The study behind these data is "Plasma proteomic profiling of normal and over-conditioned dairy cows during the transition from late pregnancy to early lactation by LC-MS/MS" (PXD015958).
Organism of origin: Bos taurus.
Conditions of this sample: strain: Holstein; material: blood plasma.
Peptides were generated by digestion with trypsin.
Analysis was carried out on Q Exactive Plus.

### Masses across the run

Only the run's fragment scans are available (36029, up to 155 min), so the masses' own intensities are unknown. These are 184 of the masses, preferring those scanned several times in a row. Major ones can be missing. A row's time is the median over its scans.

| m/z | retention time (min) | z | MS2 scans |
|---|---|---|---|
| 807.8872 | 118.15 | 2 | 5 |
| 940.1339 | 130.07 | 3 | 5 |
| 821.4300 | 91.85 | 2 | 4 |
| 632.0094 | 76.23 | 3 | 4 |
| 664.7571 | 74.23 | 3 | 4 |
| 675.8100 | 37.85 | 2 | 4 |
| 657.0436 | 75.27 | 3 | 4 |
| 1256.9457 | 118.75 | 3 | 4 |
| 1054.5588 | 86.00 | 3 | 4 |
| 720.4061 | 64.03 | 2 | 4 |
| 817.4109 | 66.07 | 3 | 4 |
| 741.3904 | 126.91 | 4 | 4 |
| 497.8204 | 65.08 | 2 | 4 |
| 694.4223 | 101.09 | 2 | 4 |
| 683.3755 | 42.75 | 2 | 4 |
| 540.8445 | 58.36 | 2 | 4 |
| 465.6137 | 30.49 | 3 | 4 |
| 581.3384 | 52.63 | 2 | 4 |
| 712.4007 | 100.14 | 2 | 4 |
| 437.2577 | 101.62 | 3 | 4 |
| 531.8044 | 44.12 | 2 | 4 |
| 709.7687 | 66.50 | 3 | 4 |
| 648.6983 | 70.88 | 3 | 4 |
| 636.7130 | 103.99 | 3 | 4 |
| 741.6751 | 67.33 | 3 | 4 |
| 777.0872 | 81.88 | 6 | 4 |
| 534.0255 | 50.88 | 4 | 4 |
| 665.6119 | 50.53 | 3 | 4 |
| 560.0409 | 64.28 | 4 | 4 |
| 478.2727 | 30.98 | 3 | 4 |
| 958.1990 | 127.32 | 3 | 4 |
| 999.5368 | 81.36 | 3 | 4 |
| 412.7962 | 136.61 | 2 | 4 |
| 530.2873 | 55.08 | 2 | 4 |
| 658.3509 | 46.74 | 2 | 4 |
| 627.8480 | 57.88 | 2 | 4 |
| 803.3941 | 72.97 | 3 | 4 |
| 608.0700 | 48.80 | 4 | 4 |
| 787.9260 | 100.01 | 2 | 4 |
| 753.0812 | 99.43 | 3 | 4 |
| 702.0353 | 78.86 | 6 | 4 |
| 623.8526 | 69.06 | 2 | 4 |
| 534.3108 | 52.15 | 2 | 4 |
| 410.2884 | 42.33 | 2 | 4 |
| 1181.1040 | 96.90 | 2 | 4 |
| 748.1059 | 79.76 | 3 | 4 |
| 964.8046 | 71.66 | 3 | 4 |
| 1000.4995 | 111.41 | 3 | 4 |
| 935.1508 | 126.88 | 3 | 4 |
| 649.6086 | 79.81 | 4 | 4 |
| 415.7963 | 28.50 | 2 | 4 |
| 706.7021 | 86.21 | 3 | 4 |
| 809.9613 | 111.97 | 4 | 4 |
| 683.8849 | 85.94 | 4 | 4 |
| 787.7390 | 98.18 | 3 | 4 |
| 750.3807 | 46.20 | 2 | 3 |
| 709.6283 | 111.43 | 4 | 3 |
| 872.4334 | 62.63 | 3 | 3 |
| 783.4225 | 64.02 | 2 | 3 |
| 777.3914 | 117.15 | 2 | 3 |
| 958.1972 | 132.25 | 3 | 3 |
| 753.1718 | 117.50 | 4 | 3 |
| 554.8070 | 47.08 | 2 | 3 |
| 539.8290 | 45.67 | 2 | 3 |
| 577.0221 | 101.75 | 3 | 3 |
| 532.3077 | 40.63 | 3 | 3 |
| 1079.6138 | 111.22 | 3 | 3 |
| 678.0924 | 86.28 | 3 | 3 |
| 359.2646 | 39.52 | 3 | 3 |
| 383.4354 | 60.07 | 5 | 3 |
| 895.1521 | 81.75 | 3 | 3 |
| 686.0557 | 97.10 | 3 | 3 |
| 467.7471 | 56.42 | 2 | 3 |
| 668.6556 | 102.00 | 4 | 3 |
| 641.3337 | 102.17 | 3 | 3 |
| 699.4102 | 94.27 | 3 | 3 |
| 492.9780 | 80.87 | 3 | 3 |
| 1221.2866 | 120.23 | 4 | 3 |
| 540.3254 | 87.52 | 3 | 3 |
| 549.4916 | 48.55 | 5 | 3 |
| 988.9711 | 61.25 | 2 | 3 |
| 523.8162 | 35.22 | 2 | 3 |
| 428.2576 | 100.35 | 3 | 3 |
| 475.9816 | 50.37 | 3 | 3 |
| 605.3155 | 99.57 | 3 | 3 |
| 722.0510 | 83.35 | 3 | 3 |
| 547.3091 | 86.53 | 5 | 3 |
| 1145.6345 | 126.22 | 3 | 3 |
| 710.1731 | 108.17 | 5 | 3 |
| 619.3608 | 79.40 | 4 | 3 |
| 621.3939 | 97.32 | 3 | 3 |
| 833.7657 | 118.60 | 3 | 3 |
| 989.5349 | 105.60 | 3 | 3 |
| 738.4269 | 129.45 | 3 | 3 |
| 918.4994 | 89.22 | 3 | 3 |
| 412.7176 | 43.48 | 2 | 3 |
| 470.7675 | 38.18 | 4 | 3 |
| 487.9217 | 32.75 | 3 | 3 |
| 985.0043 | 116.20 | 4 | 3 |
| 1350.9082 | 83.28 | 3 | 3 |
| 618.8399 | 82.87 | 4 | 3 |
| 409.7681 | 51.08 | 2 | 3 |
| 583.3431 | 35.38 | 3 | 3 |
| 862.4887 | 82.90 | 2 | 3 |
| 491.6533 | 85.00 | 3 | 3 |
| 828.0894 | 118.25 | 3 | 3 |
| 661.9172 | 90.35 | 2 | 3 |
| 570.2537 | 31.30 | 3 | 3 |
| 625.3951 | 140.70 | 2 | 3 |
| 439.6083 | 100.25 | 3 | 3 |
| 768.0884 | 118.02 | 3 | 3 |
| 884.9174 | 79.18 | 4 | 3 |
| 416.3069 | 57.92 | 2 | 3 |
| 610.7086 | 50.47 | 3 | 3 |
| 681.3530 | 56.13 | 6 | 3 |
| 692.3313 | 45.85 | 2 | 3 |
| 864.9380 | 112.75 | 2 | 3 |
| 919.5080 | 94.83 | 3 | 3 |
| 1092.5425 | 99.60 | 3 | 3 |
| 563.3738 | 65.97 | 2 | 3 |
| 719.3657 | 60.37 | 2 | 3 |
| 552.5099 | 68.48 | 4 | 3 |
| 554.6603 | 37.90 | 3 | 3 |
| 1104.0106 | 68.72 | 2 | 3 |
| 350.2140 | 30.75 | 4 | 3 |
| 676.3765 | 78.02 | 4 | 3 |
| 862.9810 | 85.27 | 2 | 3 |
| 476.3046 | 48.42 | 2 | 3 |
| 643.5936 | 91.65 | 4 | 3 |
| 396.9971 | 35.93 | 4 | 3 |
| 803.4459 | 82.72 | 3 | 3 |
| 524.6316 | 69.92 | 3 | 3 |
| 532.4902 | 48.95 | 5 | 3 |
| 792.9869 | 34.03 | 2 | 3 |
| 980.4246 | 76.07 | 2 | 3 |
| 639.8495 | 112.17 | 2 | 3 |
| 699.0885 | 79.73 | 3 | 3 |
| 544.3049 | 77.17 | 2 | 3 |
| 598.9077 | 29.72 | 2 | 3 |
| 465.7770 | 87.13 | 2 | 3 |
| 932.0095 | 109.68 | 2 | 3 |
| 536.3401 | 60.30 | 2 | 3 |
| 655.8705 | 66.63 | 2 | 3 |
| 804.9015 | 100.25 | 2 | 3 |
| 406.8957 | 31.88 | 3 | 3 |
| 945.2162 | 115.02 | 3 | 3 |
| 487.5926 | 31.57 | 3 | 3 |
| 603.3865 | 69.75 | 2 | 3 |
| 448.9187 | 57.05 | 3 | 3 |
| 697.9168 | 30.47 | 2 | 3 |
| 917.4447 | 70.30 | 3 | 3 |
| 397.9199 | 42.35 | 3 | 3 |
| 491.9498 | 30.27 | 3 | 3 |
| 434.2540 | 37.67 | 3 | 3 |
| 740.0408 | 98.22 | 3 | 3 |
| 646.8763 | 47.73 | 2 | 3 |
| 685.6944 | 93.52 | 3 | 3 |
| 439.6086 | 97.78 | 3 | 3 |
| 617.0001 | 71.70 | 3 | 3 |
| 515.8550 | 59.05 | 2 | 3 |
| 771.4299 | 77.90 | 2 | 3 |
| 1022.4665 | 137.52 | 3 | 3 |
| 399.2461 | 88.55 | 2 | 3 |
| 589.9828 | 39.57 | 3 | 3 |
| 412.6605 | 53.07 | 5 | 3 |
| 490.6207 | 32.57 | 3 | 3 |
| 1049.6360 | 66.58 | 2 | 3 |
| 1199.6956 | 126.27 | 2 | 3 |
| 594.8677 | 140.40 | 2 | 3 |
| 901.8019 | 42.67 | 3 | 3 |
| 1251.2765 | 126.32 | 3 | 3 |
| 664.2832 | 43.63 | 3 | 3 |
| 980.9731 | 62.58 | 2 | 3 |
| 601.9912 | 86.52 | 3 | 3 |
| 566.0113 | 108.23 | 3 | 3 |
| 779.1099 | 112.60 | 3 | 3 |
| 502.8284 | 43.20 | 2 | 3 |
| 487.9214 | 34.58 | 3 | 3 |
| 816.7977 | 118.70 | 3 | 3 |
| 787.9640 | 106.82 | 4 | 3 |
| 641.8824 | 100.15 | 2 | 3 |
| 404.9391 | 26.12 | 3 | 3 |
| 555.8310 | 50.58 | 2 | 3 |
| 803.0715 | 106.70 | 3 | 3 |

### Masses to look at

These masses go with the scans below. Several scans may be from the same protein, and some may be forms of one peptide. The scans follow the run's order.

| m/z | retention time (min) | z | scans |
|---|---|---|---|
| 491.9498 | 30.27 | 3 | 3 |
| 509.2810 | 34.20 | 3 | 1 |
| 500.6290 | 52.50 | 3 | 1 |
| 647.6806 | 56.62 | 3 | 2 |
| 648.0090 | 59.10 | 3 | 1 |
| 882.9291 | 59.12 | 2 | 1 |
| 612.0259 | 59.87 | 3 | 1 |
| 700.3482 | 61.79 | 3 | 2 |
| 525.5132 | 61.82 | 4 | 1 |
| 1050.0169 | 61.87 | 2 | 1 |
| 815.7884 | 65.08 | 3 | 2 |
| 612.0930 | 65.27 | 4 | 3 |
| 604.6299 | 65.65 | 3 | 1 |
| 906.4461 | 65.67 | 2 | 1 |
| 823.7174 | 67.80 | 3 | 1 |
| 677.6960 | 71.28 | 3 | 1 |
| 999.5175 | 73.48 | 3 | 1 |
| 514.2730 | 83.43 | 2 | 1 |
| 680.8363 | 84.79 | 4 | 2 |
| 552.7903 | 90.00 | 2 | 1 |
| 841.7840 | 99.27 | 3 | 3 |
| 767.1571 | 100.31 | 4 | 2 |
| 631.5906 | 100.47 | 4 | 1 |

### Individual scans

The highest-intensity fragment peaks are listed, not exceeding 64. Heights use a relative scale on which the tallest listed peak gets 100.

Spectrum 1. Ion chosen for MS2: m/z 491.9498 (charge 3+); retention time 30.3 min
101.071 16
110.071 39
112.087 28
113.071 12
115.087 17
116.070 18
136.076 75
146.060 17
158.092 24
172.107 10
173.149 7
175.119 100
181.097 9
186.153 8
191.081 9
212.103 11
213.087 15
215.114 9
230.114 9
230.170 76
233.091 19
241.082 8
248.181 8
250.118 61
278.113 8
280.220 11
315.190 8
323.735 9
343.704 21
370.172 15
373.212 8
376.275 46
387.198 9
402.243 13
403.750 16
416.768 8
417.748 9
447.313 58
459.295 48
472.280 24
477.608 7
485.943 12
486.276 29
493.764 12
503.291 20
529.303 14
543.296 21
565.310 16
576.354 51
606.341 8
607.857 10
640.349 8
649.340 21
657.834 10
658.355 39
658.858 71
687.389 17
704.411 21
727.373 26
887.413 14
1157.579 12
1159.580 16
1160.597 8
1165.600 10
Candidate peptides:
  [+229.1629]-K[+229.1629]SC[+57.0215]HTGLGR | 0.99
From: Serotransferrin (TF, Q29443) (or a close relative)
Peak assignments:
m/z 110.071: H immonium
m/z 112.087: R-NH3 immonium
m/z 158.092: y1-NH3
m/z 175.119: y1
m/z 215.114: y2-NH3
m/z 230.170: intact tag
m/z 402.243: y4
m/z 417.748: b3++
m/z 485.943: precursor-H2O+++
m/z 486.276: b4++
m/z 503.291: y5
m/z 565.310: b6++
m/z 640.349: y6
m/z 887.413: y8

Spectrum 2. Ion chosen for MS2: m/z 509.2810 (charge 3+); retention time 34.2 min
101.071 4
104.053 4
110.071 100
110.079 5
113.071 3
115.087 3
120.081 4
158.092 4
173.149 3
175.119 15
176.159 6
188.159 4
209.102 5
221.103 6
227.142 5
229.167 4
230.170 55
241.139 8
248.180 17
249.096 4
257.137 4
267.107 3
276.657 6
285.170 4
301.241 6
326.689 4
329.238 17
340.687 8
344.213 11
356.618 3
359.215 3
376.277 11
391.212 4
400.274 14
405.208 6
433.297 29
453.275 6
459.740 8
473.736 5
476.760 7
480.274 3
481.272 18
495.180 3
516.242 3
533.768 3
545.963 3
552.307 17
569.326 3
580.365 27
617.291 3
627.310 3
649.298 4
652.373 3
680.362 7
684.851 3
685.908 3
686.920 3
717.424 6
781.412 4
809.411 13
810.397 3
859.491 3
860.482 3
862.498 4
Candidate peptides:
  [+229.1629]-NHAQEHFGK[+229.1629] | 0.99
From: Serotransferrin (TF, Q29443)
Peak assignments:
m/z 101.071: Q immonium
m/z 110.071: H immonium
m/z 120.081: F immonium
m/z 209.102: internal HA
m/z 230.170: intact tag
m/z 241.139: b2++
m/z 249.096: internal EH-H2O
m/z 267.107: internal EH
m/z 276.657: b3++
m/z 340.687: b4++
m/z 344.213: b1
m/z 359.215: y4++
m/z 376.277: y1
m/z 405.208: b5++
m/z 433.297: y2
m/z 453.275: a2
m/z 473.736: b6++
m/z 481.272: b2
m/z 552.307: b3
m/z 580.365: y3
m/z 652.373: a4
m/z 680.362: b4
m/z 717.424: y4
m/z 781.412: a5
m/z 809.411: b5

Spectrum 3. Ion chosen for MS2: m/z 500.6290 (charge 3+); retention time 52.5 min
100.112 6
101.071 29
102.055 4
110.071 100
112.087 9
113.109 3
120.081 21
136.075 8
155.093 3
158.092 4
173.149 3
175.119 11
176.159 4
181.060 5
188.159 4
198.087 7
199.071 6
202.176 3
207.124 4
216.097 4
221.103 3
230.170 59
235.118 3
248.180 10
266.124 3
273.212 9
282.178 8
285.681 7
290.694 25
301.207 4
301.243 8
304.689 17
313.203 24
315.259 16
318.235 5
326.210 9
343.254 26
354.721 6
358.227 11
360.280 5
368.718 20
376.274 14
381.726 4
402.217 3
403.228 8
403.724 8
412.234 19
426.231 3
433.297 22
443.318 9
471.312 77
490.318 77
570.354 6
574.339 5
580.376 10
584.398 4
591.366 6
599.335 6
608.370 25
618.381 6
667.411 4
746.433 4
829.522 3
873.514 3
Candidate peptides:
  [+229.1629]-QLFQSPHGK[+229.1629] | 0.99
From: Serotransferrin (TF, Q29443)
Peak assignments:
m/z 101.071: Q immonium
m/z 110.071: H immonium
m/z 120.081: F immonium
m/z 230.170: intact tag
m/z 285.681: y3++
m/z 358.227: b1
m/z 368.718: y5-H2O++
m/z 376.274: y1
m/z 433.297: y2
m/z 443.318: a2
m/z 471.312: b2
m/z 570.354: y3
m/z 618.381: b3
m/z 667.411: y4
m/z 746.433: b4

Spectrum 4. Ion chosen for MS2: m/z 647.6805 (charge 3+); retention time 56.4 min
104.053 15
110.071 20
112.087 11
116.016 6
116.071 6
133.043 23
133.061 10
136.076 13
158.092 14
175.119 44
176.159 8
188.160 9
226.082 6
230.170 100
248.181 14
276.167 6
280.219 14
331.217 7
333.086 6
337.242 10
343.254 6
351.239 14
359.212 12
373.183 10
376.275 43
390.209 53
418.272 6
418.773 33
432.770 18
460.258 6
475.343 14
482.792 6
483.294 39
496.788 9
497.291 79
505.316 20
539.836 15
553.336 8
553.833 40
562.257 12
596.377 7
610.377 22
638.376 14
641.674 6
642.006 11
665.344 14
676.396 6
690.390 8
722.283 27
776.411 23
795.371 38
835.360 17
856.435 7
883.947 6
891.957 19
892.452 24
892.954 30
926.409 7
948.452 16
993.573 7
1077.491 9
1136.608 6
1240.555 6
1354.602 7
Candidate peptides:
  [+229.1629]-K[+229.1629]NYELLC[+57.0215]GDNTR | 0.99
From: Serotransferrin (TF, Q29443)
Peak assignments:
m/z 112.087: R-NH3 immonium
m/z 133.043: C(cam) immonium
m/z 136.076: Y immonium
m/z 158.092: y1-NH3
m/z 175.119: y1
m/z 230.170: intact tag
m/z 276.167: y2
m/z 333.086: internal C[+57.0215]GD
m/z 351.239: b2++
m/z 373.183: y3-NH3
m/z 390.209: y3
m/z 432.770: b3++
m/z 497.291: b4++
m/z 553.833: b5++
m/z 562.257: y5
m/z 610.377: b6++
m/z 641.674: precursor-H2O+++
m/z 642.006: precursor-NH3+++
m/z 690.390: b7++
m/z 722.283: y6
m/z 776.411: b9++
m/z 835.360: y7
m/z 883.947: b11++
m/z 948.452: y8
m/z 993.573: b4
m/z 1077.491: y9
m/z 1240.555: y10
m/z 1354.602: y11

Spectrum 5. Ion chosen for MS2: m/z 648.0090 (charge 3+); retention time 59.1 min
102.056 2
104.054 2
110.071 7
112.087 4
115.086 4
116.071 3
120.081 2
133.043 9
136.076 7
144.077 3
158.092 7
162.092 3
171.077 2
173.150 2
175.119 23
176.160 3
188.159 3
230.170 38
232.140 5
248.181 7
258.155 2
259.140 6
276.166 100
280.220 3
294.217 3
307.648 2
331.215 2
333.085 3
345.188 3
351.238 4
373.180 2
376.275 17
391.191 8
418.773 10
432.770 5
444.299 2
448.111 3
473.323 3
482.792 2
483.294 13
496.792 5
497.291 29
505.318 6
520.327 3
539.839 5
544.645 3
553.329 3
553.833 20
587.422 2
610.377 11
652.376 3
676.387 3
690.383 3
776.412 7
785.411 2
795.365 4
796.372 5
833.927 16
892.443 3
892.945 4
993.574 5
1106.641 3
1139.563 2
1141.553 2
Compared with scan 4, this peptide measures about 0.99 Da heavier. The peaks in common include scan 4's b4, b4++, b5++, b6++, b7++, b9++, y1 and y2. Moved by the same mass: scan 4's y3 to 391.191.
Candidate peptides:
  [+229.1629]-K[+229.1629]NYELLC[+57.0215]GDN[+0.9840]TR | 0.99
From: Serotransferrin (TF, Q29443)
Peak assignments:
m/z 102.056: E immonium
m/z 112.087: R-NH3 immonium
m/z 133.043: C(cam) immonium
m/z 136.076: Y immonium
m/z 158.092: y1-NH3
m/z 175.119: y1
m/z 230.170: intact tag
m/z 258.155: y2-H2O
m/z 259.140: y2-NH3
m/z 276.166: y2
m/z 294.217: b1++
m/z 333.085: internal C[+57.0215]GD
m/z 351.238: b2++
m/z 373.180: y3-H2O
m/z 391.191: y3
m/z 432.770: b3++
m/z 448.111: internal C[+57.0215]GDN[+0.9840]
m/z 497.291: b4++
m/z 553.833: b5++
m/z 587.422: b1
m/z 610.377: b6++
m/z 690.383: b7++
m/z 776.412: b9++
m/z 833.927: b10++
m/z 993.574: b4

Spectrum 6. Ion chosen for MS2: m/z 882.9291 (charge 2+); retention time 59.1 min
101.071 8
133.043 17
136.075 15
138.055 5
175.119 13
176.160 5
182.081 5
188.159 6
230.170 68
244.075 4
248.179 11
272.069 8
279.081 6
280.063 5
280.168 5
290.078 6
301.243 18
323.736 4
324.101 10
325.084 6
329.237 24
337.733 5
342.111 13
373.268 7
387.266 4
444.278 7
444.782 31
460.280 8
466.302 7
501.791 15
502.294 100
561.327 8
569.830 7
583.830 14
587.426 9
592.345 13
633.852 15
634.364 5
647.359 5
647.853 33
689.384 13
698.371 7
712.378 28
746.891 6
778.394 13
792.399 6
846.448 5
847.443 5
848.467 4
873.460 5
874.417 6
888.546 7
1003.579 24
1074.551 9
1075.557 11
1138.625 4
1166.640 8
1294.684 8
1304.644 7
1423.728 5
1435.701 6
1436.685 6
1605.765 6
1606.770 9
Candidate peptides:
  [+229.1629]-K[+229.1629]SVDDYQEC[+57.0215]Y | 0.99
From: Serotransferrin (TF, Q29443)
Peak assignments:
m/z 101.071: Q immonium
m/z 133.043: C(cam) immonium
m/z 136.075: Y immonium
m/z 182.081: y1
m/z 230.170: intact tag
m/z 324.101: y2-H2O
m/z 342.111: y2
m/z 502.294: b5++
m/z 583.830: b6++
m/z 587.426: b1
m/z 647.853: b7++
m/z 712.378: b8++
m/z 792.399: b9++
m/z 874.417: precursor-NH3++
m/z 888.546: b4
m/z 1003.579: b5
m/z 1166.640: b6
m/z 1294.684: b7
m/z 1423.728: b8

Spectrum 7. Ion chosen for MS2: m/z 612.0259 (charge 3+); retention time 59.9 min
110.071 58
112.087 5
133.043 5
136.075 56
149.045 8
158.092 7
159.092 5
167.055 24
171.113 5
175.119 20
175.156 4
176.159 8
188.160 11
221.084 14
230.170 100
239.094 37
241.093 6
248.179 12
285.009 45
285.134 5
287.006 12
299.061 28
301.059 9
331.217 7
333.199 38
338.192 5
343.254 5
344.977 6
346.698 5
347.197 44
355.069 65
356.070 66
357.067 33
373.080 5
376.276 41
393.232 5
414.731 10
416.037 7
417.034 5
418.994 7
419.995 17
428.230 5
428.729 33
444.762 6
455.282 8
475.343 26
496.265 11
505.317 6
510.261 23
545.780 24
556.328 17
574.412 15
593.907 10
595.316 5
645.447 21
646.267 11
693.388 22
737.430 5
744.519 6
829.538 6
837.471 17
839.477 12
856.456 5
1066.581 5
Candidate peptides:
  [+229.1629]-PQTHYYAVAVVK[+229.1629] | 0.99
From: Serotransferrin (TF, Q29443) (or a close relative)
Peak assignments:
m/z 110.071: H immonium
m/z 136.075: Y immonium
m/z 230.170: intact tag
m/z 338.192: b4-H2O++
m/z 347.197: b4++
m/z 376.276: y1
m/z 428.729: b5++
m/z 455.282: b2
m/z 475.343: y2
m/z 510.261: b6++
m/z 545.780: b7++
m/z 556.328: b3
m/z 574.412: y3
m/z 595.316: b8++
m/z 645.447: y4
m/z 693.388: b4
m/z 744.519: y5
m/z 856.456: b5

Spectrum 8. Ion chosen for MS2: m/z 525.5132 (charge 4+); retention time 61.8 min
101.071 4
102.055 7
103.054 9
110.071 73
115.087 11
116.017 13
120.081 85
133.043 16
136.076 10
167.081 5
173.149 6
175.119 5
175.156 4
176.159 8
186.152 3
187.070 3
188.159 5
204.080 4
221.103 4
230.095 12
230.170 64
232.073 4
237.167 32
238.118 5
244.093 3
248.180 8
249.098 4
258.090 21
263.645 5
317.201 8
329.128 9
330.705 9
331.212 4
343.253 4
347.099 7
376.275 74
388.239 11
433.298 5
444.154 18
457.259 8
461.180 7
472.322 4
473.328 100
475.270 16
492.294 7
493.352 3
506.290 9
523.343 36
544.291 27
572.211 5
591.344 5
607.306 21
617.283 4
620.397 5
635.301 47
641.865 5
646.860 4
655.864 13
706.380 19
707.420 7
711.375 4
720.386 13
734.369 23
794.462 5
Candidate peptides:
  [+229.1629]-SASC[+57.0215]VPC[+57.0215]ADQSSFPK[+229.1629] | 0.99
From: Serotransferrin (TF, Q29443)
Peak assignments:
m/z 101.071: Q immonium
m/z 120.081: F immonium
m/z 133.043: C(cam) immonium
m/z 187.070: internal AD
m/z 204.080: internal C[+57.0215]A-CO
m/z 230.095: internal PC[+57.0215]-CO
m/z 230.170: intact tag
m/z 232.073: internal C[+57.0215]A
m/z 237.167: y2++
m/z 244.093: internal DQ
m/z 258.090: internal PC[+57.0215]
m/z 317.201: b1
m/z 329.128: internal PC[+57.0215]A
m/z 347.099: internal C[+57.0215]AD
m/z 376.275: y1
m/z 388.239: b2
m/z 444.154: internal PC[+57.0215]AD
m/z 457.259: b3-H2O
m/z 473.328: y2
m/z 475.270: b3
m/z 572.211: internal PC[+57.0215]ADQ
m/z 607.306: a4
m/z 620.397: y3
m/z 635.301: b4
m/z 734.369: b5
m/z 794.462: y5

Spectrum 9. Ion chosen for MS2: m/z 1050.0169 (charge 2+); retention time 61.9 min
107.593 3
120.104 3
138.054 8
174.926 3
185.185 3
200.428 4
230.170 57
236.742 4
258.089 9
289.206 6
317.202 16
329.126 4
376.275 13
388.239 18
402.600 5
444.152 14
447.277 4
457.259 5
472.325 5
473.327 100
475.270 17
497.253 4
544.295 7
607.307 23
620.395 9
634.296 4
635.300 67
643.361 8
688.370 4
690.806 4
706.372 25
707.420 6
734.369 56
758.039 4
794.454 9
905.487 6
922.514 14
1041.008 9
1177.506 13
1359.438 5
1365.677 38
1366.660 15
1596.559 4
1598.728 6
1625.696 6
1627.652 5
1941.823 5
The same neutral mass as scan 8, at another charge and at about the same time. The peaks in common include that scan's b2, b3, b4, b5, y1, y2, y3 and y5.
Candidate peptides:
  [+229.1629]-SASC[+57.0215]VPC[+57.0215]ADQSSFPK[+229.1629] | 0.99
From: Serotransferrin (TF, Q29443)
Peak assignments:
m/z 230.170: intact tag
m/z 258.089: internal PC[+57.0215]
m/z 289.206: a1
m/z 317.202: b1
m/z 329.126: internal PC[+57.0215]A
m/z 376.275: y1
m/z 388.239: b2
m/z 444.152: internal PC[+57.0215]AD
m/z 447.277: a3
m/z 457.259: b3-H2O
m/z 473.327: y2
m/z 475.270: b3
m/z 607.307: a4
m/z 620.395: y3
m/z 635.300: b4
m/z 706.372: a5
m/z 707.420: y4
m/z 734.369: b5
m/z 794.454: y5
m/z 905.487: y6-NH3
m/z 922.514: y6
m/z 1041.008: precursor-H2O++
m/z 1177.506: b9
m/z 1365.677: y10

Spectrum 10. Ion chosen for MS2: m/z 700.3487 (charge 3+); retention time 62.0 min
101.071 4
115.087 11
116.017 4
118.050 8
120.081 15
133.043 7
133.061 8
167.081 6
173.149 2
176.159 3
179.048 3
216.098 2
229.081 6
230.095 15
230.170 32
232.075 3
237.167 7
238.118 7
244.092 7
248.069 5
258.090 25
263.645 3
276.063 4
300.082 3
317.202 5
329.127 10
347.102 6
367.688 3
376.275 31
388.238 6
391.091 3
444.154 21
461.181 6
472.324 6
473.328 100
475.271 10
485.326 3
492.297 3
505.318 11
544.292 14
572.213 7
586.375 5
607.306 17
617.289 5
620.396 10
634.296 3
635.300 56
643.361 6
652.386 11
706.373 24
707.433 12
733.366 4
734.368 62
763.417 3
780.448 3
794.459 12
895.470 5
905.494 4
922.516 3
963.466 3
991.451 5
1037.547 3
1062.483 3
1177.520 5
Same neutral mass as scan 8, in a different charge state and at about the same time. Recurring here: scan 8's b3, b4, b5, y1, y2, y2++, y3 and y5.
Candidate peptides:
  [+229.1629]-SASC[+57.0215]VPC[+57.0215]ADQSSFPK[+229.1629] | 0.99
From: Serotransferrin (TF, Q29443)
Peak assignments:
m/z 101.071: Q immonium
m/z 120.081: F immonium
m/z 133.043: C(cam) immonium
m/z 216.098: internal QS
m/z 230.095: internal PC[+57.0215]-CO
m/z 230.170: intact tag
m/z 232.075: internal C[+57.0215]A
m/z 237.167: y2++
m/z 244.092: internal DQ
m/z 248.069: internal SC[+57.0215]
m/z 258.090: internal PC[+57.0215]
m/z 317.202: b1
m/z 329.127: internal PC[+57.0215]A
m/z 347.102: internal C[+57.0215]AD
m/z 376.275: y1
m/z 388.238: b2
m/z 444.154: internal PC[+57.0215]AD
m/z 473.328: y2
m/z 475.271: b3
m/z 572.213: internal PC[+57.0215]ADQ
m/z 607.306: a4
m/z 617.289: b4-H2O
m/z 620.396: y3
m/z 635.300: b4
m/z 706.373: a5
m/z 707.433: y4
m/z 734.368: b5
m/z 794.459: y5
m/z 905.494: y6-NH3
m/z 922.516: y6
m/z 991.451: b7
m/z 1037.547: y7
m/z 1062.483: b8
m/z 1177.520: b9

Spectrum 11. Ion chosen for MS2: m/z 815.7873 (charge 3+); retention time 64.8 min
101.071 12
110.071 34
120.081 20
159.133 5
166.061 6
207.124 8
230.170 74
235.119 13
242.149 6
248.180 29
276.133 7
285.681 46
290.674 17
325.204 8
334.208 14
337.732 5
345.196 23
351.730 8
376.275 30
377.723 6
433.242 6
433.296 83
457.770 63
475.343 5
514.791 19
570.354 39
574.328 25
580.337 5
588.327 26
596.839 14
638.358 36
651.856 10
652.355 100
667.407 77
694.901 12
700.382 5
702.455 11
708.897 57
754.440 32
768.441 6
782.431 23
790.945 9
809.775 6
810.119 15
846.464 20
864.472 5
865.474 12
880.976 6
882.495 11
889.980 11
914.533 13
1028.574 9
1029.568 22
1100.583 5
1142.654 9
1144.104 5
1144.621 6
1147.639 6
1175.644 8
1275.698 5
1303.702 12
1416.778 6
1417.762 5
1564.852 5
Against scan 3, the neutral mass is about 945.47 Da heavier. Shared peaks include that scan's y1, y2, y3, y3++ and y4. Shifted by that mass: that scan's b1 to 1303.702 (b7 here), b2 to 1416.778 (b8 here).
Candidate peptides:
  [+229.1629]-DK[+229.1629]PDNFQLFQSPHGK[+229.1629] | 0.99
From: Serotransferrin (TF, Q29443)
Peak assignments:
m/z 101.071: Q immonium
m/z 110.071: H immonium
m/z 120.081: F immonium
m/z 207.124: internal PH-CO
m/z 230.170: intact tag
m/z 235.119: internal PH
m/z 242.149: internal QL
m/z 276.133: internal FQ
m/z 285.681: y3++
m/z 334.208: y4++
m/z 345.196: b1
m/z 351.730: b2++
m/z 376.275: y1
m/z 377.723: y5++
m/z 433.242: y6-NH3++
m/z 433.296: y2
m/z 457.770: b4++
m/z 514.791: b5++
m/z 570.354: y3
m/z 588.327: b6++
m/z 652.355: b7++
m/z 667.407: y4
m/z 700.382: b8-NH3++
m/z 702.455: b2
m/z 708.897: b8++
m/z 754.440: y5
m/z 782.431: b9++
m/z 809.775: precursor-H2O+++
m/z 810.119: precursor-NH3+++
m/z 846.464: b10++
m/z 865.474: y6-NH3
m/z 880.976: b11-H2O++
m/z 882.495: y6
m/z 889.980: b11++
m/z 914.533: b4
m/z 1028.574: b5
m/z 1029.568: y7
m/z 1142.654: y8
m/z 1175.644: b6
m/z 1303.702: b7
m/z 1416.778: b8

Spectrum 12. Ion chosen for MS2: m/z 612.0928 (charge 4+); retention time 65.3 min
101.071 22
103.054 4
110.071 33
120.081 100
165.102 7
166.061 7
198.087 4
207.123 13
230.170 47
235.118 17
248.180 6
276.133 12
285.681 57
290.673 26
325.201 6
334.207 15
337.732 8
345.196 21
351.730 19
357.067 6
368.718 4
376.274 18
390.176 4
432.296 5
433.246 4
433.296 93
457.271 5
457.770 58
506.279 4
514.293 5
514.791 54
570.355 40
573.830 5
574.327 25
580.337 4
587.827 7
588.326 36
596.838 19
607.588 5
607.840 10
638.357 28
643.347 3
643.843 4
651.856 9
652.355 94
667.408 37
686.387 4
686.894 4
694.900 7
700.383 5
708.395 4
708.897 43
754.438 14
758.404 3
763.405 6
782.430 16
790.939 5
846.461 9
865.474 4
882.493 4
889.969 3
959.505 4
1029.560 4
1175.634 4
The same neutral mass as scan 11, in a different charge state and at about the same time. Recurring here: scan 11's y2, y3, y3++, y4, y4++, y5, y6 and y7.
Candidate peptides:
  [+229.1629]-DK[+229.1629]PDNFQLFQSPHGK[+229.1629] | 0.99
From: Serotransferrin (TF, Q29443)
Peak assignments:
m/z 101.071: Q immonium
m/z 110.071: H immonium
m/z 120.081: F immonium
m/z 207.123: internal PH-CO
m/z 230.170: intact tag
m/z 235.118: internal PH
m/z 276.133: internal FQ
m/z 285.681: y3++
m/z 334.207: y4++
m/z 345.196: b1
m/z 351.730: b2++
m/z 368.718: y5-H2O++
m/z 376.274: y1
m/z 390.176: internal NFQ
m/z 433.296: y2
m/z 457.770: b4++
m/z 506.279: b5-NH3++
m/z 514.791: b5++
m/z 570.355: y3
m/z 588.326: b6++
m/z 607.588: precursor-H2O++++
m/z 607.840: precursor-NH3++++
m/z 643.347: b7-H2O++
m/z 643.843: b7-NH3++
m/z 652.355: b7++
m/z 667.408: y4
m/z 700.383: b8-NH3++
m/z 708.897: b8++
m/z 754.438: y5
m/z 782.430: b9++
m/z 846.461: b10++
m/z 865.474: y6-NH3
m/z 882.493: y6
m/z 889.969: b11++
m/z 1029.560: y7
m/z 1175.634: b6

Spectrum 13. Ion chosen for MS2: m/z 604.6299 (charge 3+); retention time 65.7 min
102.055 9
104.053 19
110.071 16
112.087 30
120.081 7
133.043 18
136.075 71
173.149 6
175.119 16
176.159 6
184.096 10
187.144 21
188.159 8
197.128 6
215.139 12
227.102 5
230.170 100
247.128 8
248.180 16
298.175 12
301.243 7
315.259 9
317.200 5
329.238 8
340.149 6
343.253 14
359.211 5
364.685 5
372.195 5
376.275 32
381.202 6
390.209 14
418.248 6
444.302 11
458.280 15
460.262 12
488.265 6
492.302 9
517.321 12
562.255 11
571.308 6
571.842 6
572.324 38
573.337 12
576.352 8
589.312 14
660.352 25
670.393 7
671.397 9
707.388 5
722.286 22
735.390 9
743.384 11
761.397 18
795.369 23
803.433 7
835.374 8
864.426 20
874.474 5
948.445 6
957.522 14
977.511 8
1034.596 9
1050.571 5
Relative to scan 4, the neutral mass is about 129.15 Da lighter. The peaks in common include that scan's y1, y3, y5, y6, y7 and y8. Shifted by that mass: that scan's b4 to 864.426.
Candidate peptides:
  [+229.1629]-K[+100.0160]NYELLC[+57.0215]GDNTR | 0.90
From: Serotransferrin (TF, Q29443)
Peak assignments:
m/z 102.055: E immonium
m/z 112.087: R-NH3 immonium
m/z 133.043: C(cam) immonium
m/z 136.075: Y immonium
m/z 175.119: y1
m/z 230.170: intact tag
m/z 372.195: y3-H2O
m/z 390.209: y3
m/z 458.280: b1
m/z 562.255: y5
m/z 572.324: b2
m/z 707.388: a3
m/z 722.286: y6
m/z 735.390: b3
m/z 835.374: y7
m/z 864.426: b4
m/z 948.445: y8
m/z 977.511: b5

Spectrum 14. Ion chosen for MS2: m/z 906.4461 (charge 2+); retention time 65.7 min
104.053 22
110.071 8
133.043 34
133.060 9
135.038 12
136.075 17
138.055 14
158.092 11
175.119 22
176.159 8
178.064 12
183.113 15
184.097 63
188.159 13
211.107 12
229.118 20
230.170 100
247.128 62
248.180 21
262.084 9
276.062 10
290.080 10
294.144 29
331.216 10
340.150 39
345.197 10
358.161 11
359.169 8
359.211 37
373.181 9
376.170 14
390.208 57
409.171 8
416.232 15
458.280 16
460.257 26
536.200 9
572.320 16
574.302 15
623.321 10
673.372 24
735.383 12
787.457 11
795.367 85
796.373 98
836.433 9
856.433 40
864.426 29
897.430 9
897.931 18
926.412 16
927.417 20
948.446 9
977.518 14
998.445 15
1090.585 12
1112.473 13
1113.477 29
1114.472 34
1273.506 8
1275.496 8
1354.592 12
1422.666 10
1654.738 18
Same neutral mass as scan 13, in a different charge state and at about the same time. The peaks in common include scan 13's b1, b2, b3, b4, b5, y1, y3 and y8.
Candidate peptides:
  [+229.1629]-K[+100.0160]NYELLC[+57.0215]GDNTR | 0.90
From: Serotransferrin (TF, Q29443)
Peak assignments:
m/z 133.043: C(cam) immonium
m/z 136.075: Y immonium
m/z 158.092: y1-NH3
m/z 175.119: y1
m/z 230.170: intact tag
m/z 373.181: y3-NH3
m/z 390.208: y3
m/z 458.280: b1
m/z 572.320: b2
m/z 735.383: b3
m/z 836.433: a4
m/z 864.426: b4
m/z 897.430: precursor-H2O++
m/z 897.931: precursor-NH3++
m/z 948.446: y8
m/z 977.518: b5
m/z 1090.585: b6
m/z 1354.592: y11
m/z 1422.666: b9

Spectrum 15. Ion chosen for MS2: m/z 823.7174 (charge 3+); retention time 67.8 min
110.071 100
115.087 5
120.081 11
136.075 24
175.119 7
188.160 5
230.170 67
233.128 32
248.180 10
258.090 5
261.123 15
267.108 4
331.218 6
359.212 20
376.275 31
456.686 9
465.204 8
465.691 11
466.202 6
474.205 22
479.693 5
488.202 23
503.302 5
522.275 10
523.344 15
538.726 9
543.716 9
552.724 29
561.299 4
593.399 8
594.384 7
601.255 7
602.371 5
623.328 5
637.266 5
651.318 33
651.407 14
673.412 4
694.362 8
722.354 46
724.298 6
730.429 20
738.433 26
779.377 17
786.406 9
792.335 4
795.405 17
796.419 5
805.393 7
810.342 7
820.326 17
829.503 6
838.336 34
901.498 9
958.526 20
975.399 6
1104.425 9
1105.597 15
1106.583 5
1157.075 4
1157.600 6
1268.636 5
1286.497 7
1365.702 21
Candidate peptides: not identified

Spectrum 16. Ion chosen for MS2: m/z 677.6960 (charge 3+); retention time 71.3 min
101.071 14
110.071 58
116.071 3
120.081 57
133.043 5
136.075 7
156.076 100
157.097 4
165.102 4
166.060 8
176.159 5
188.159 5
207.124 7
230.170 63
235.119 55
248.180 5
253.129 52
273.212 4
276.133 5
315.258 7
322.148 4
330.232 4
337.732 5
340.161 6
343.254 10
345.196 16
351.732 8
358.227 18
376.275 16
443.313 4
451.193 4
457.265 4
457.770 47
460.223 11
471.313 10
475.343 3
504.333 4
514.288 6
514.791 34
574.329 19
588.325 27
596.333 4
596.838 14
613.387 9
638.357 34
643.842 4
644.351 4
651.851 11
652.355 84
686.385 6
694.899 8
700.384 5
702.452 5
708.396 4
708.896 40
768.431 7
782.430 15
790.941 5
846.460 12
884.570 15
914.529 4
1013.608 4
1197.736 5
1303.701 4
Against scan 11, this peptide measures about 414.27 Da lighter. The peaks in common include scan 11's b4++, b5++, b6++, b7, b7++, b8++, b9++ and b10++. Moved by the same mass: scan 11's y3 to 156.076 (y1 here), y4 to 253.129 (y2 here), y5 to 340.161 (y3 here).
Candidate peptides:
  [+229.1629]-DK[+229.1629]PDNFQLFQSPH | 0.99
From: Serotransferrin (TF, Q29443)
Peak assignments:
m/z 101.071: Q immonium
m/z 110.071: H immonium
m/z 120.081: F immonium
m/z 156.076: y1
m/z 230.170: intact tag
m/z 235.119: y2-H2O
m/z 253.129: y2
m/z 276.133: internal FQ
m/z 322.148: y3-H2O
m/z 340.161: y3
m/z 345.196: b1
m/z 351.732: b2++
m/z 451.193: y4-NH3
m/z 457.770: b4++
m/z 514.791: b5++
m/z 588.325: b6++
m/z 643.842: b7-NH3++
m/z 652.355: b7++
m/z 700.384: b8-NH3++
m/z 702.452: b2
m/z 708.896: b8++
m/z 782.430: b9++
m/z 846.460: b10++
m/z 914.529: b4
m/z 1303.701: b7

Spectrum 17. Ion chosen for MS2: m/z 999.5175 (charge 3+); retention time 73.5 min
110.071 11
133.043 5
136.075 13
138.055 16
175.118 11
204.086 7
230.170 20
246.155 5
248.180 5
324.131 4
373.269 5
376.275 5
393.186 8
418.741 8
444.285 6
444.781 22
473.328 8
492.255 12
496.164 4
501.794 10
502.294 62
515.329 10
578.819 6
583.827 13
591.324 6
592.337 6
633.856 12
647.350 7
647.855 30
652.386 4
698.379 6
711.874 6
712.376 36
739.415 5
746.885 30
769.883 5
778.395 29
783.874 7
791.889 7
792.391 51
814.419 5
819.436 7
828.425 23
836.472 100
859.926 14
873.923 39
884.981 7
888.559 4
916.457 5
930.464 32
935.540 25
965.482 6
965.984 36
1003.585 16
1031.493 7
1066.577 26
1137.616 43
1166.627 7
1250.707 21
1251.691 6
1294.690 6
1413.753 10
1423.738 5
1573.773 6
Relative to scan 6, the neutral mass is about 1231.69 Da heavier. The peaks in common include scan 6's b5, b5++, b6++, b7, b7++, b8, b8++ and b9++. Shifted by that mass: that scan's y1 to 1413.753 (y13 here).
Candidate peptides:
  [+229.1629]-K[+229.1629]SVDDYQEC[+57.0215]YLAMVPSHAVVAR | 0.99
From: Serotransferrin (TF, Q29443)
Peak assignments:
m/z 110.071: H immonium
m/z 133.043: C(cam) immonium
m/z 136.075: Y immonium
m/z 175.118: y1
m/z 230.170: intact tag
m/z 246.155: y2
m/z 393.186: internal PSHA
m/z 418.741: y8++
m/z 444.781: b4++
m/z 492.255: internal PSHAV
m/z 502.294: b5++
m/z 515.329: y5
m/z 583.827: b6++
m/z 591.324: internal PSHAVV
m/z 647.855: b7++
m/z 652.386: y6
m/z 698.379: y13-H2O++
m/z 712.376: b8++
m/z 739.415: y7
m/z 778.395: y14-H2O++
m/z 783.874: b9-NH3++
m/z 792.391: b9++
m/z 819.436: y8-NH3
m/z 836.472: y8
m/z 873.923: b10++
m/z 888.559: b4
m/z 930.464: b11++
m/z 935.540: y9
m/z 965.984: b12++
m/z 1003.585: b5
m/z 1031.493: b13++
m/z 1066.577: y10
m/z 1137.616: y11
m/z 1250.707: y12
m/z 1294.690: b7
m/z 1413.753: y13
m/z 1423.738: b8

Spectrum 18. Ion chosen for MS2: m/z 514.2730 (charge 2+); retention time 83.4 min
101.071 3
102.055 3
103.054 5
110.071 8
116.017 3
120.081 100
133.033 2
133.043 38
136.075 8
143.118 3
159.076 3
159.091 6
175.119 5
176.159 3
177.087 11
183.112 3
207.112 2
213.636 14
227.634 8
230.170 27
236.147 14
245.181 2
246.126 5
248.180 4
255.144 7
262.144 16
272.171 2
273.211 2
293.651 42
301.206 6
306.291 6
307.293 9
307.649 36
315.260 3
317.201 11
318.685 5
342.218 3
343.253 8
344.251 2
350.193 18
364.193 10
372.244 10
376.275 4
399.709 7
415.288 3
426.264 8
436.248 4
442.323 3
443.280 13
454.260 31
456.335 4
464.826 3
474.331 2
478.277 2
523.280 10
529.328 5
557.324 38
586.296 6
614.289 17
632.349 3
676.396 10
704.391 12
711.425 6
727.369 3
Candidate peptides:
  [+229.1629]-AAANFFSA | 0.98
From: Serotransferrin (TF, Q29443)
Peak assignments:
m/z 120.081: F immonium
m/z 159.076: y2-H2O
m/z 177.087: y2
m/z 230.170: intact tag
m/z 273.211: a1
m/z 301.206: b1
m/z 344.251: a2
m/z 372.244: b2
m/z 415.288: a3
m/z 443.280: b3
m/z 529.328: a4
m/z 557.324: b4
m/z 676.396: a5
m/z 704.391: b5

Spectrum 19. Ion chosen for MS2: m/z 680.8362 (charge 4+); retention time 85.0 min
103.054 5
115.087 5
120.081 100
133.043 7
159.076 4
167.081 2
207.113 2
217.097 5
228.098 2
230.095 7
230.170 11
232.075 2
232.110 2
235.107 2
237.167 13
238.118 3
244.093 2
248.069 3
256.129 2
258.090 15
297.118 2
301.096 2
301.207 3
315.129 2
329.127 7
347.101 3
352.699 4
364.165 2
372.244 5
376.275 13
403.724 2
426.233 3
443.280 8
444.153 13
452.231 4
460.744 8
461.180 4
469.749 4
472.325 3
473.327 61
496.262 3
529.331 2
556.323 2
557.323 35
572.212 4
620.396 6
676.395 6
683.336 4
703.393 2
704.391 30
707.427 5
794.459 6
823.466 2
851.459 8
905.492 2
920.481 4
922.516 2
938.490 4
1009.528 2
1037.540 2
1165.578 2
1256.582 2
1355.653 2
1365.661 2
Compared with scan 10, this peptide measures about 621.29 Da heavier. The peaks in common include that scan's y1, y2, y2++, y3, y4, y5, y6 and y7. Shifted by that mass: scan 10's b1 to 938.490 (b7 here), b2 to 1009.528 (b8 here), b4 to 1256.582 (b10 here), b5 to 1355.653 (b11 here).
Candidate peptides:
  [+229.1629]-AAANFFSASC[+57.0215]VPC[+57.0215]ADQSSFPK[+229.1629] | 0.99
From: Serotransferrin (TF, Q29443)
Peak assignments:
m/z 120.081: F immonium
m/z 133.043: C(cam) immonium
m/z 159.076: internal SA
m/z 207.113: internal FS-CO
m/z 217.097: internal FS-H2O
m/z 230.095: internal PC[+57.0215]-CO
m/z 230.170: intact tag
m/z 232.075: internal C[+57.0215]A
m/z 235.107: internal FS
m/z 237.167: y2++
m/z 244.093: internal DQ
m/z 248.069: internal SC[+57.0215]
m/z 258.090: internal PC[+57.0215]
m/z 301.207: b1
m/z 315.129: internal ADQ
m/z 329.127: internal PC[+57.0215]A
m/z 347.101: internal C[+57.0215]AD
m/z 372.244: b2
m/z 376.275: y1
m/z 443.280: b3
m/z 444.153: internal PC[+57.0215]AD
m/z 473.327: y2
m/z 529.331: a4
m/z 557.323: b4
m/z 572.212: internal PC[+57.0215]ADQ
m/z 620.396: y3
m/z 676.395: a5
m/z 683.336: y10++
m/z 704.391: b5
m/z 707.427: y4
m/z 794.459: y5
m/z 823.466: a6
m/z 851.459: b6
m/z 905.492: y6-NH3
m/z 920.481: b7-H2O
m/z 922.516: y6
m/z 938.490: b7
m/z 1009.528: b8
m/z 1037.540: y7
m/z 1256.582: b10
m/z 1355.653: b11
m/z 1365.661: y10

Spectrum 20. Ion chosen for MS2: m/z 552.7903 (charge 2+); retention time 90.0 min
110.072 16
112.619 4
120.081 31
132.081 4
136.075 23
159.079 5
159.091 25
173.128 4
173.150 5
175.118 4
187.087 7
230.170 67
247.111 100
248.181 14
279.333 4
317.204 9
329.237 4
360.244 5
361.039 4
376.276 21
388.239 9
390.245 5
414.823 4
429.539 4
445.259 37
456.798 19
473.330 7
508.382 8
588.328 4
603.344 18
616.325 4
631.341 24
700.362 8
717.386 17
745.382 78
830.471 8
Candidate peptides:
  [+229.1629]-SAGWNIPM | 0.99
From: Serotransferrin (TF, Q29443)
Peak assignments:
m/z 159.091: W immonium
m/z 230.170: intact tag
m/z 247.111: y2
m/z 317.204: b1
m/z 360.244: a2
m/z 388.239: b2
m/z 445.259: b3
m/z 603.344: a4
m/z 631.341: b4
m/z 717.386: a5
m/z 745.382: b5

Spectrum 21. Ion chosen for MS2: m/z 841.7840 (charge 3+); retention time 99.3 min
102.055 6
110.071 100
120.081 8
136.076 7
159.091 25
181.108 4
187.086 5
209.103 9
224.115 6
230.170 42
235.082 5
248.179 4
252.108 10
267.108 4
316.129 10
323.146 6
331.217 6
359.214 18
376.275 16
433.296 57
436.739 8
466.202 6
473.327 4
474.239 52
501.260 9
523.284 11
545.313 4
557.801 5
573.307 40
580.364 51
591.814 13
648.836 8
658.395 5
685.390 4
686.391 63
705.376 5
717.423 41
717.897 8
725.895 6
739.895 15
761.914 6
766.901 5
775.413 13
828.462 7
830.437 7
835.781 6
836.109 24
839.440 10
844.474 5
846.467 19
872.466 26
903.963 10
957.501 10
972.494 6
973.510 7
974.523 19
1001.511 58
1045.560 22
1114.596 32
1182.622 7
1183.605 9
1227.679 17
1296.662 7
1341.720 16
Against scan 2, this peptide measures about 997.51 Da heavier. Recurring here: scan 2's y1, y2, y3 and y4. Shifted by that mass, divided by the ion's charge: that scan's b1 to 1341.720 (b9 here), b2++ to 739.895 (b10++ here), b3++ to 775.413 (b11++ here), b4++ to 839.440 (b12++ here), b5++ to 903.963 (b13++ here).
Candidate peptides:
  [+229.1629]-EDVIWELLNHAQEHFGK[+229.1629] | 0.99
From: Serotransferrin (TF, Q29443)
Peak assignments:
m/z 102.055: E immonium
m/z 110.071: H immonium
m/z 120.081: F immonium
m/z 159.091: W immonium
m/z 181.108: internal HA-CO
m/z 209.103: internal HA
m/z 224.115: internal NH-CO
m/z 230.170: intact tag
m/z 252.108: internal NH
m/z 267.108: internal EH
m/z 316.129: internal WE
m/z 323.146: internal NHA
m/z 331.217: a1
m/z 359.214: b1
m/z 376.275: y1
m/z 433.296: y2
m/z 466.202: internal HAQE
m/z 474.239: b2
m/z 523.284: y7++
m/z 545.313: a3
m/z 573.307: b3
m/z 580.364: y3
m/z 591.814: y8++
m/z 648.836: y9++
m/z 658.395: a4
m/z 686.391: b4
m/z 705.376: y10++
m/z 717.423: y4
m/z 739.895: b10++
m/z 761.914: y11++
m/z 766.901: b11-NH3++
m/z 775.413: b11++
m/z 828.462: y5-H2O
m/z 830.437: b12-H2O++
m/z 835.781: precursor-H2O+++
m/z 836.109: precursor-NH3+++
m/z 839.440: b12++
m/z 844.474: a5
m/z 846.467: y5
m/z 872.466: b5
m/z 903.963: b13++
m/z 957.501: y6-NH3
m/z 972.494: b14++
m/z 974.523: y6
m/z 1001.511: b6
m/z 1045.560: y7
m/z 1114.596: b7
m/z 1182.622: y8
m/z 1227.679: b8
m/z 1296.662: y9
m/z 1341.720: b9

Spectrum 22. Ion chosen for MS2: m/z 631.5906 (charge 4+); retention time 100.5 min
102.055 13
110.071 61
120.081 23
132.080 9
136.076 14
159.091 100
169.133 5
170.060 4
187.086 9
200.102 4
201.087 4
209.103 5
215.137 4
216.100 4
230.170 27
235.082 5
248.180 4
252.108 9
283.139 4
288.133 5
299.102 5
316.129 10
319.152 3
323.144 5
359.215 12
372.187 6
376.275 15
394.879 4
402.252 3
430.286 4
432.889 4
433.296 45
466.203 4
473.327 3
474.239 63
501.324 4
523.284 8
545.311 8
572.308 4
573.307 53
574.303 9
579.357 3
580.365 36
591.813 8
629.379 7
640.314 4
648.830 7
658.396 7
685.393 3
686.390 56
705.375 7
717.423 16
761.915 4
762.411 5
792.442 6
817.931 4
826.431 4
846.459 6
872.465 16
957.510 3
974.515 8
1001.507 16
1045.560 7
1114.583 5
The same neutral mass as scan 21, at another charge. Shared peaks include that scan's y5, y6, y7, y7++, y8++, y9++, y10++ and y11++.
Candidate peptides:
  [+229.1629]-EDVIWELLNHAQEHFGK[+229.1629] | 0.99
From: Serotransferrin (TF, Q29443)
Peak assignments:
m/z 102.055: E immonium
m/z 110.071: H immonium
m/z 120.081: F immonium
m/z 159.091: W immonium
m/z 200.102: internal AQ
m/z 209.103: internal HA
m/z 230.170: intact tag
m/z 252.108: internal NH
m/z 288.133: internal WE-CO
m/z 316.129: internal WE
m/z 323.144: internal NHA
m/z 359.215: b1
m/z 376.275: y1
m/z 394.879: y8+++
m/z 432.889: y9+++
m/z 433.296: y2
m/z 466.203: internal HAQE
m/z 474.239: b2
m/z 523.284: y7++
m/z 545.311: a3
m/z 573.307: b3
m/z 580.365: y3
m/z 591.813: y8++
m/z 640.314: y9-NH3++
m/z 648.830: y9++
m/z 658.396: a4
m/z 686.390: b4
m/z 705.375: y10++
m/z 717.423: y4
m/z 761.915: y11++
m/z 762.411: y11++ iso1
m/z 817.931: y12-NH3++
m/z 826.431: y12++
m/z 846.459: y5
m/z 872.465: b5
m/z 957.510: y6-NH3
m/z 974.515: y6
m/z 1001.507: b6
m/z 1045.560: y7
m/z 1114.583: b7

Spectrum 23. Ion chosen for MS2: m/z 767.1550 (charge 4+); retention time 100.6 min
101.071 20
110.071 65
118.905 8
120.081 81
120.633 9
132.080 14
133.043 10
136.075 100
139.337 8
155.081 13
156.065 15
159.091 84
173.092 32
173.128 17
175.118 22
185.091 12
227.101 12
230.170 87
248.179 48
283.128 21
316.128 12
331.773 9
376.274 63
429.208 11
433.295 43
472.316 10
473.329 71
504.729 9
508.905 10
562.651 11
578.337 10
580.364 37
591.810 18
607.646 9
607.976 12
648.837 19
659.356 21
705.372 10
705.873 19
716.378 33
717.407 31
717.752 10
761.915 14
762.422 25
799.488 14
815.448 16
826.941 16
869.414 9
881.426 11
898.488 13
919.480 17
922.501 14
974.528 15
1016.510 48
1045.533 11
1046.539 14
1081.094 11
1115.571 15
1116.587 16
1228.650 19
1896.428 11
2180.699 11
Relative to scan 22, this peptide measures about 542.26 Da heavier. Recurring here: scan 22's y1, y2, y3, y6, y8++, y9++, y10++ and y11++. Shifted by that mass: that scan's b2 to 1016.510 (b7 here), b3 to 1115.571 (b8 here), b4 to 1228.650 (b9 here).
Candidate peptides:
  [+229.1629]-TVGGK[+100.0160]EDVIWELLNHAQEHFGK[+229.1629] | 0.90
From: Serotransferrin (TF, Q29443)
Peak assignments:
m/z 101.071: Q immonium
m/z 110.071: H immonium
m/z 120.081: F immonium
m/z 159.091: W immonium
m/z 230.170: intact tag
m/z 376.274: y1
m/z 429.208: internal IWE
m/z 433.295: y2
m/z 580.364: y3
m/z 591.810: y8++
m/z 648.837: y9++
m/z 705.372: y10++
m/z 761.915: y11++
m/z 762.422: y11++ iso1
m/z 919.480: y13++
m/z 974.528: y6
m/z 1016.510: b7
m/z 1046.539: b16++
m/z 1115.571: b8
m/z 1228.650: b9

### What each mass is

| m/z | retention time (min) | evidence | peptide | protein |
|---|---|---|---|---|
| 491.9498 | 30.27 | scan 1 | [+229.1629]-K[+229.1629]SC[+57.0215]HTGLGR | TF (or a close relative) |
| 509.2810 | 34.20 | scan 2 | [+229.1629]-NHAQEHFGK[+229.1629] | TF |
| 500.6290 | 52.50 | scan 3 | [+229.1629]-QLFQSPHGK[+229.1629] | TF |
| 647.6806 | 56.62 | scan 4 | [+229.1629]-K[+229.1629]NYELLC[+57.0215]GDNTR | TF |
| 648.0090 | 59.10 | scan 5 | [+229.1629]-K[+229.1629]NYELLC[+57.0215]GDN[+0.9840]TR | TF |
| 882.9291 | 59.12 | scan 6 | [+229.1629]-K[+229.1629]SVDDYQEC[+57.0215]Y | TF |
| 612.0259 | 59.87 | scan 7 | [+229.1629]-PQTHYYAVAVVK[+229.1629] | TF (or a close relative) |
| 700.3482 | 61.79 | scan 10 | [+229.1629]-SASC[+57.0215]VPC[+57.0215]ADQSSFPK[+229.1629] | TF |
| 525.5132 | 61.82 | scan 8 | [+229.1629]-SASC[+57.0215]VPC[+57.0215]ADQSSFPK[+229.1629] | TF |
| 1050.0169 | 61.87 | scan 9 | [+229.1629]-SASC[+57.0215]VPC[+57.0215]ADQSSFPK[+229.1629] | TF |
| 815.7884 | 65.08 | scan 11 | [+229.1629]-DK[+229.1629]PDNFQLFQSPHGK[+229.1629] | TF |
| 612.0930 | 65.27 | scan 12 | [+229.1629]-DK[+229.1629]PDNFQLFQSPHGK[+229.1629] | TF |
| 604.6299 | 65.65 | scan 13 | [+229.1629]-K[+100.0160]NYELLC[+57.0215]GDNTR | TF |
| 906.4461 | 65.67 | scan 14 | [+229.1629]-K[+100.0160]NYELLC[+57.0215]GDNTR | TF |
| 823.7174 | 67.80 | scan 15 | not assigned | - |
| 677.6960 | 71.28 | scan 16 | [+229.1629]-DK[+229.1629]PDNFQLFQSPH | TF |
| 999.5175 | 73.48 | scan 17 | [+229.1629]-K[+229.1629]SVDDYQEC[+57.0215]YLAMVPSHAVVAR | TF |
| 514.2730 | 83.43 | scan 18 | [+229.1629]-AAANFFSA | TF |
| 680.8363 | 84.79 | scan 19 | [+229.1629]-AAANFFSASC[+57.0215]VPC[+57.0215]ADQSSFPK[+229.1629] | TF |
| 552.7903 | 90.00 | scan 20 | [+229.1629]-SAGWNIPM | TF |
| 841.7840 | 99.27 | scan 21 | [+229.1629]-EDVIWELLNHAQEHFGK[+229.1629] | TF |
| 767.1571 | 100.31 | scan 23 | [+229.1629]-TVGGK[+100.0160]EDVIWELLNHAQEHFGK[+229.1629] | TF |
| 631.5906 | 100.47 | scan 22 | [+229.1629]-EDVIWELLNHAQEHFGK[+229.1629] | TF |

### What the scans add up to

- Scans 1, 2, 3, 4, 5, 6, 7, 8, 9, 10, 11, 12, 13, 14, 16, 17, 18, 19, 20, 21, 22 and 23: 15 peptides of Serotransferrin (TF, Q29443). These scans cover residues 109-120, 134-150, 167-187 and 244-314 of its 704 residues. 2 of the peptides could also come from a close relative.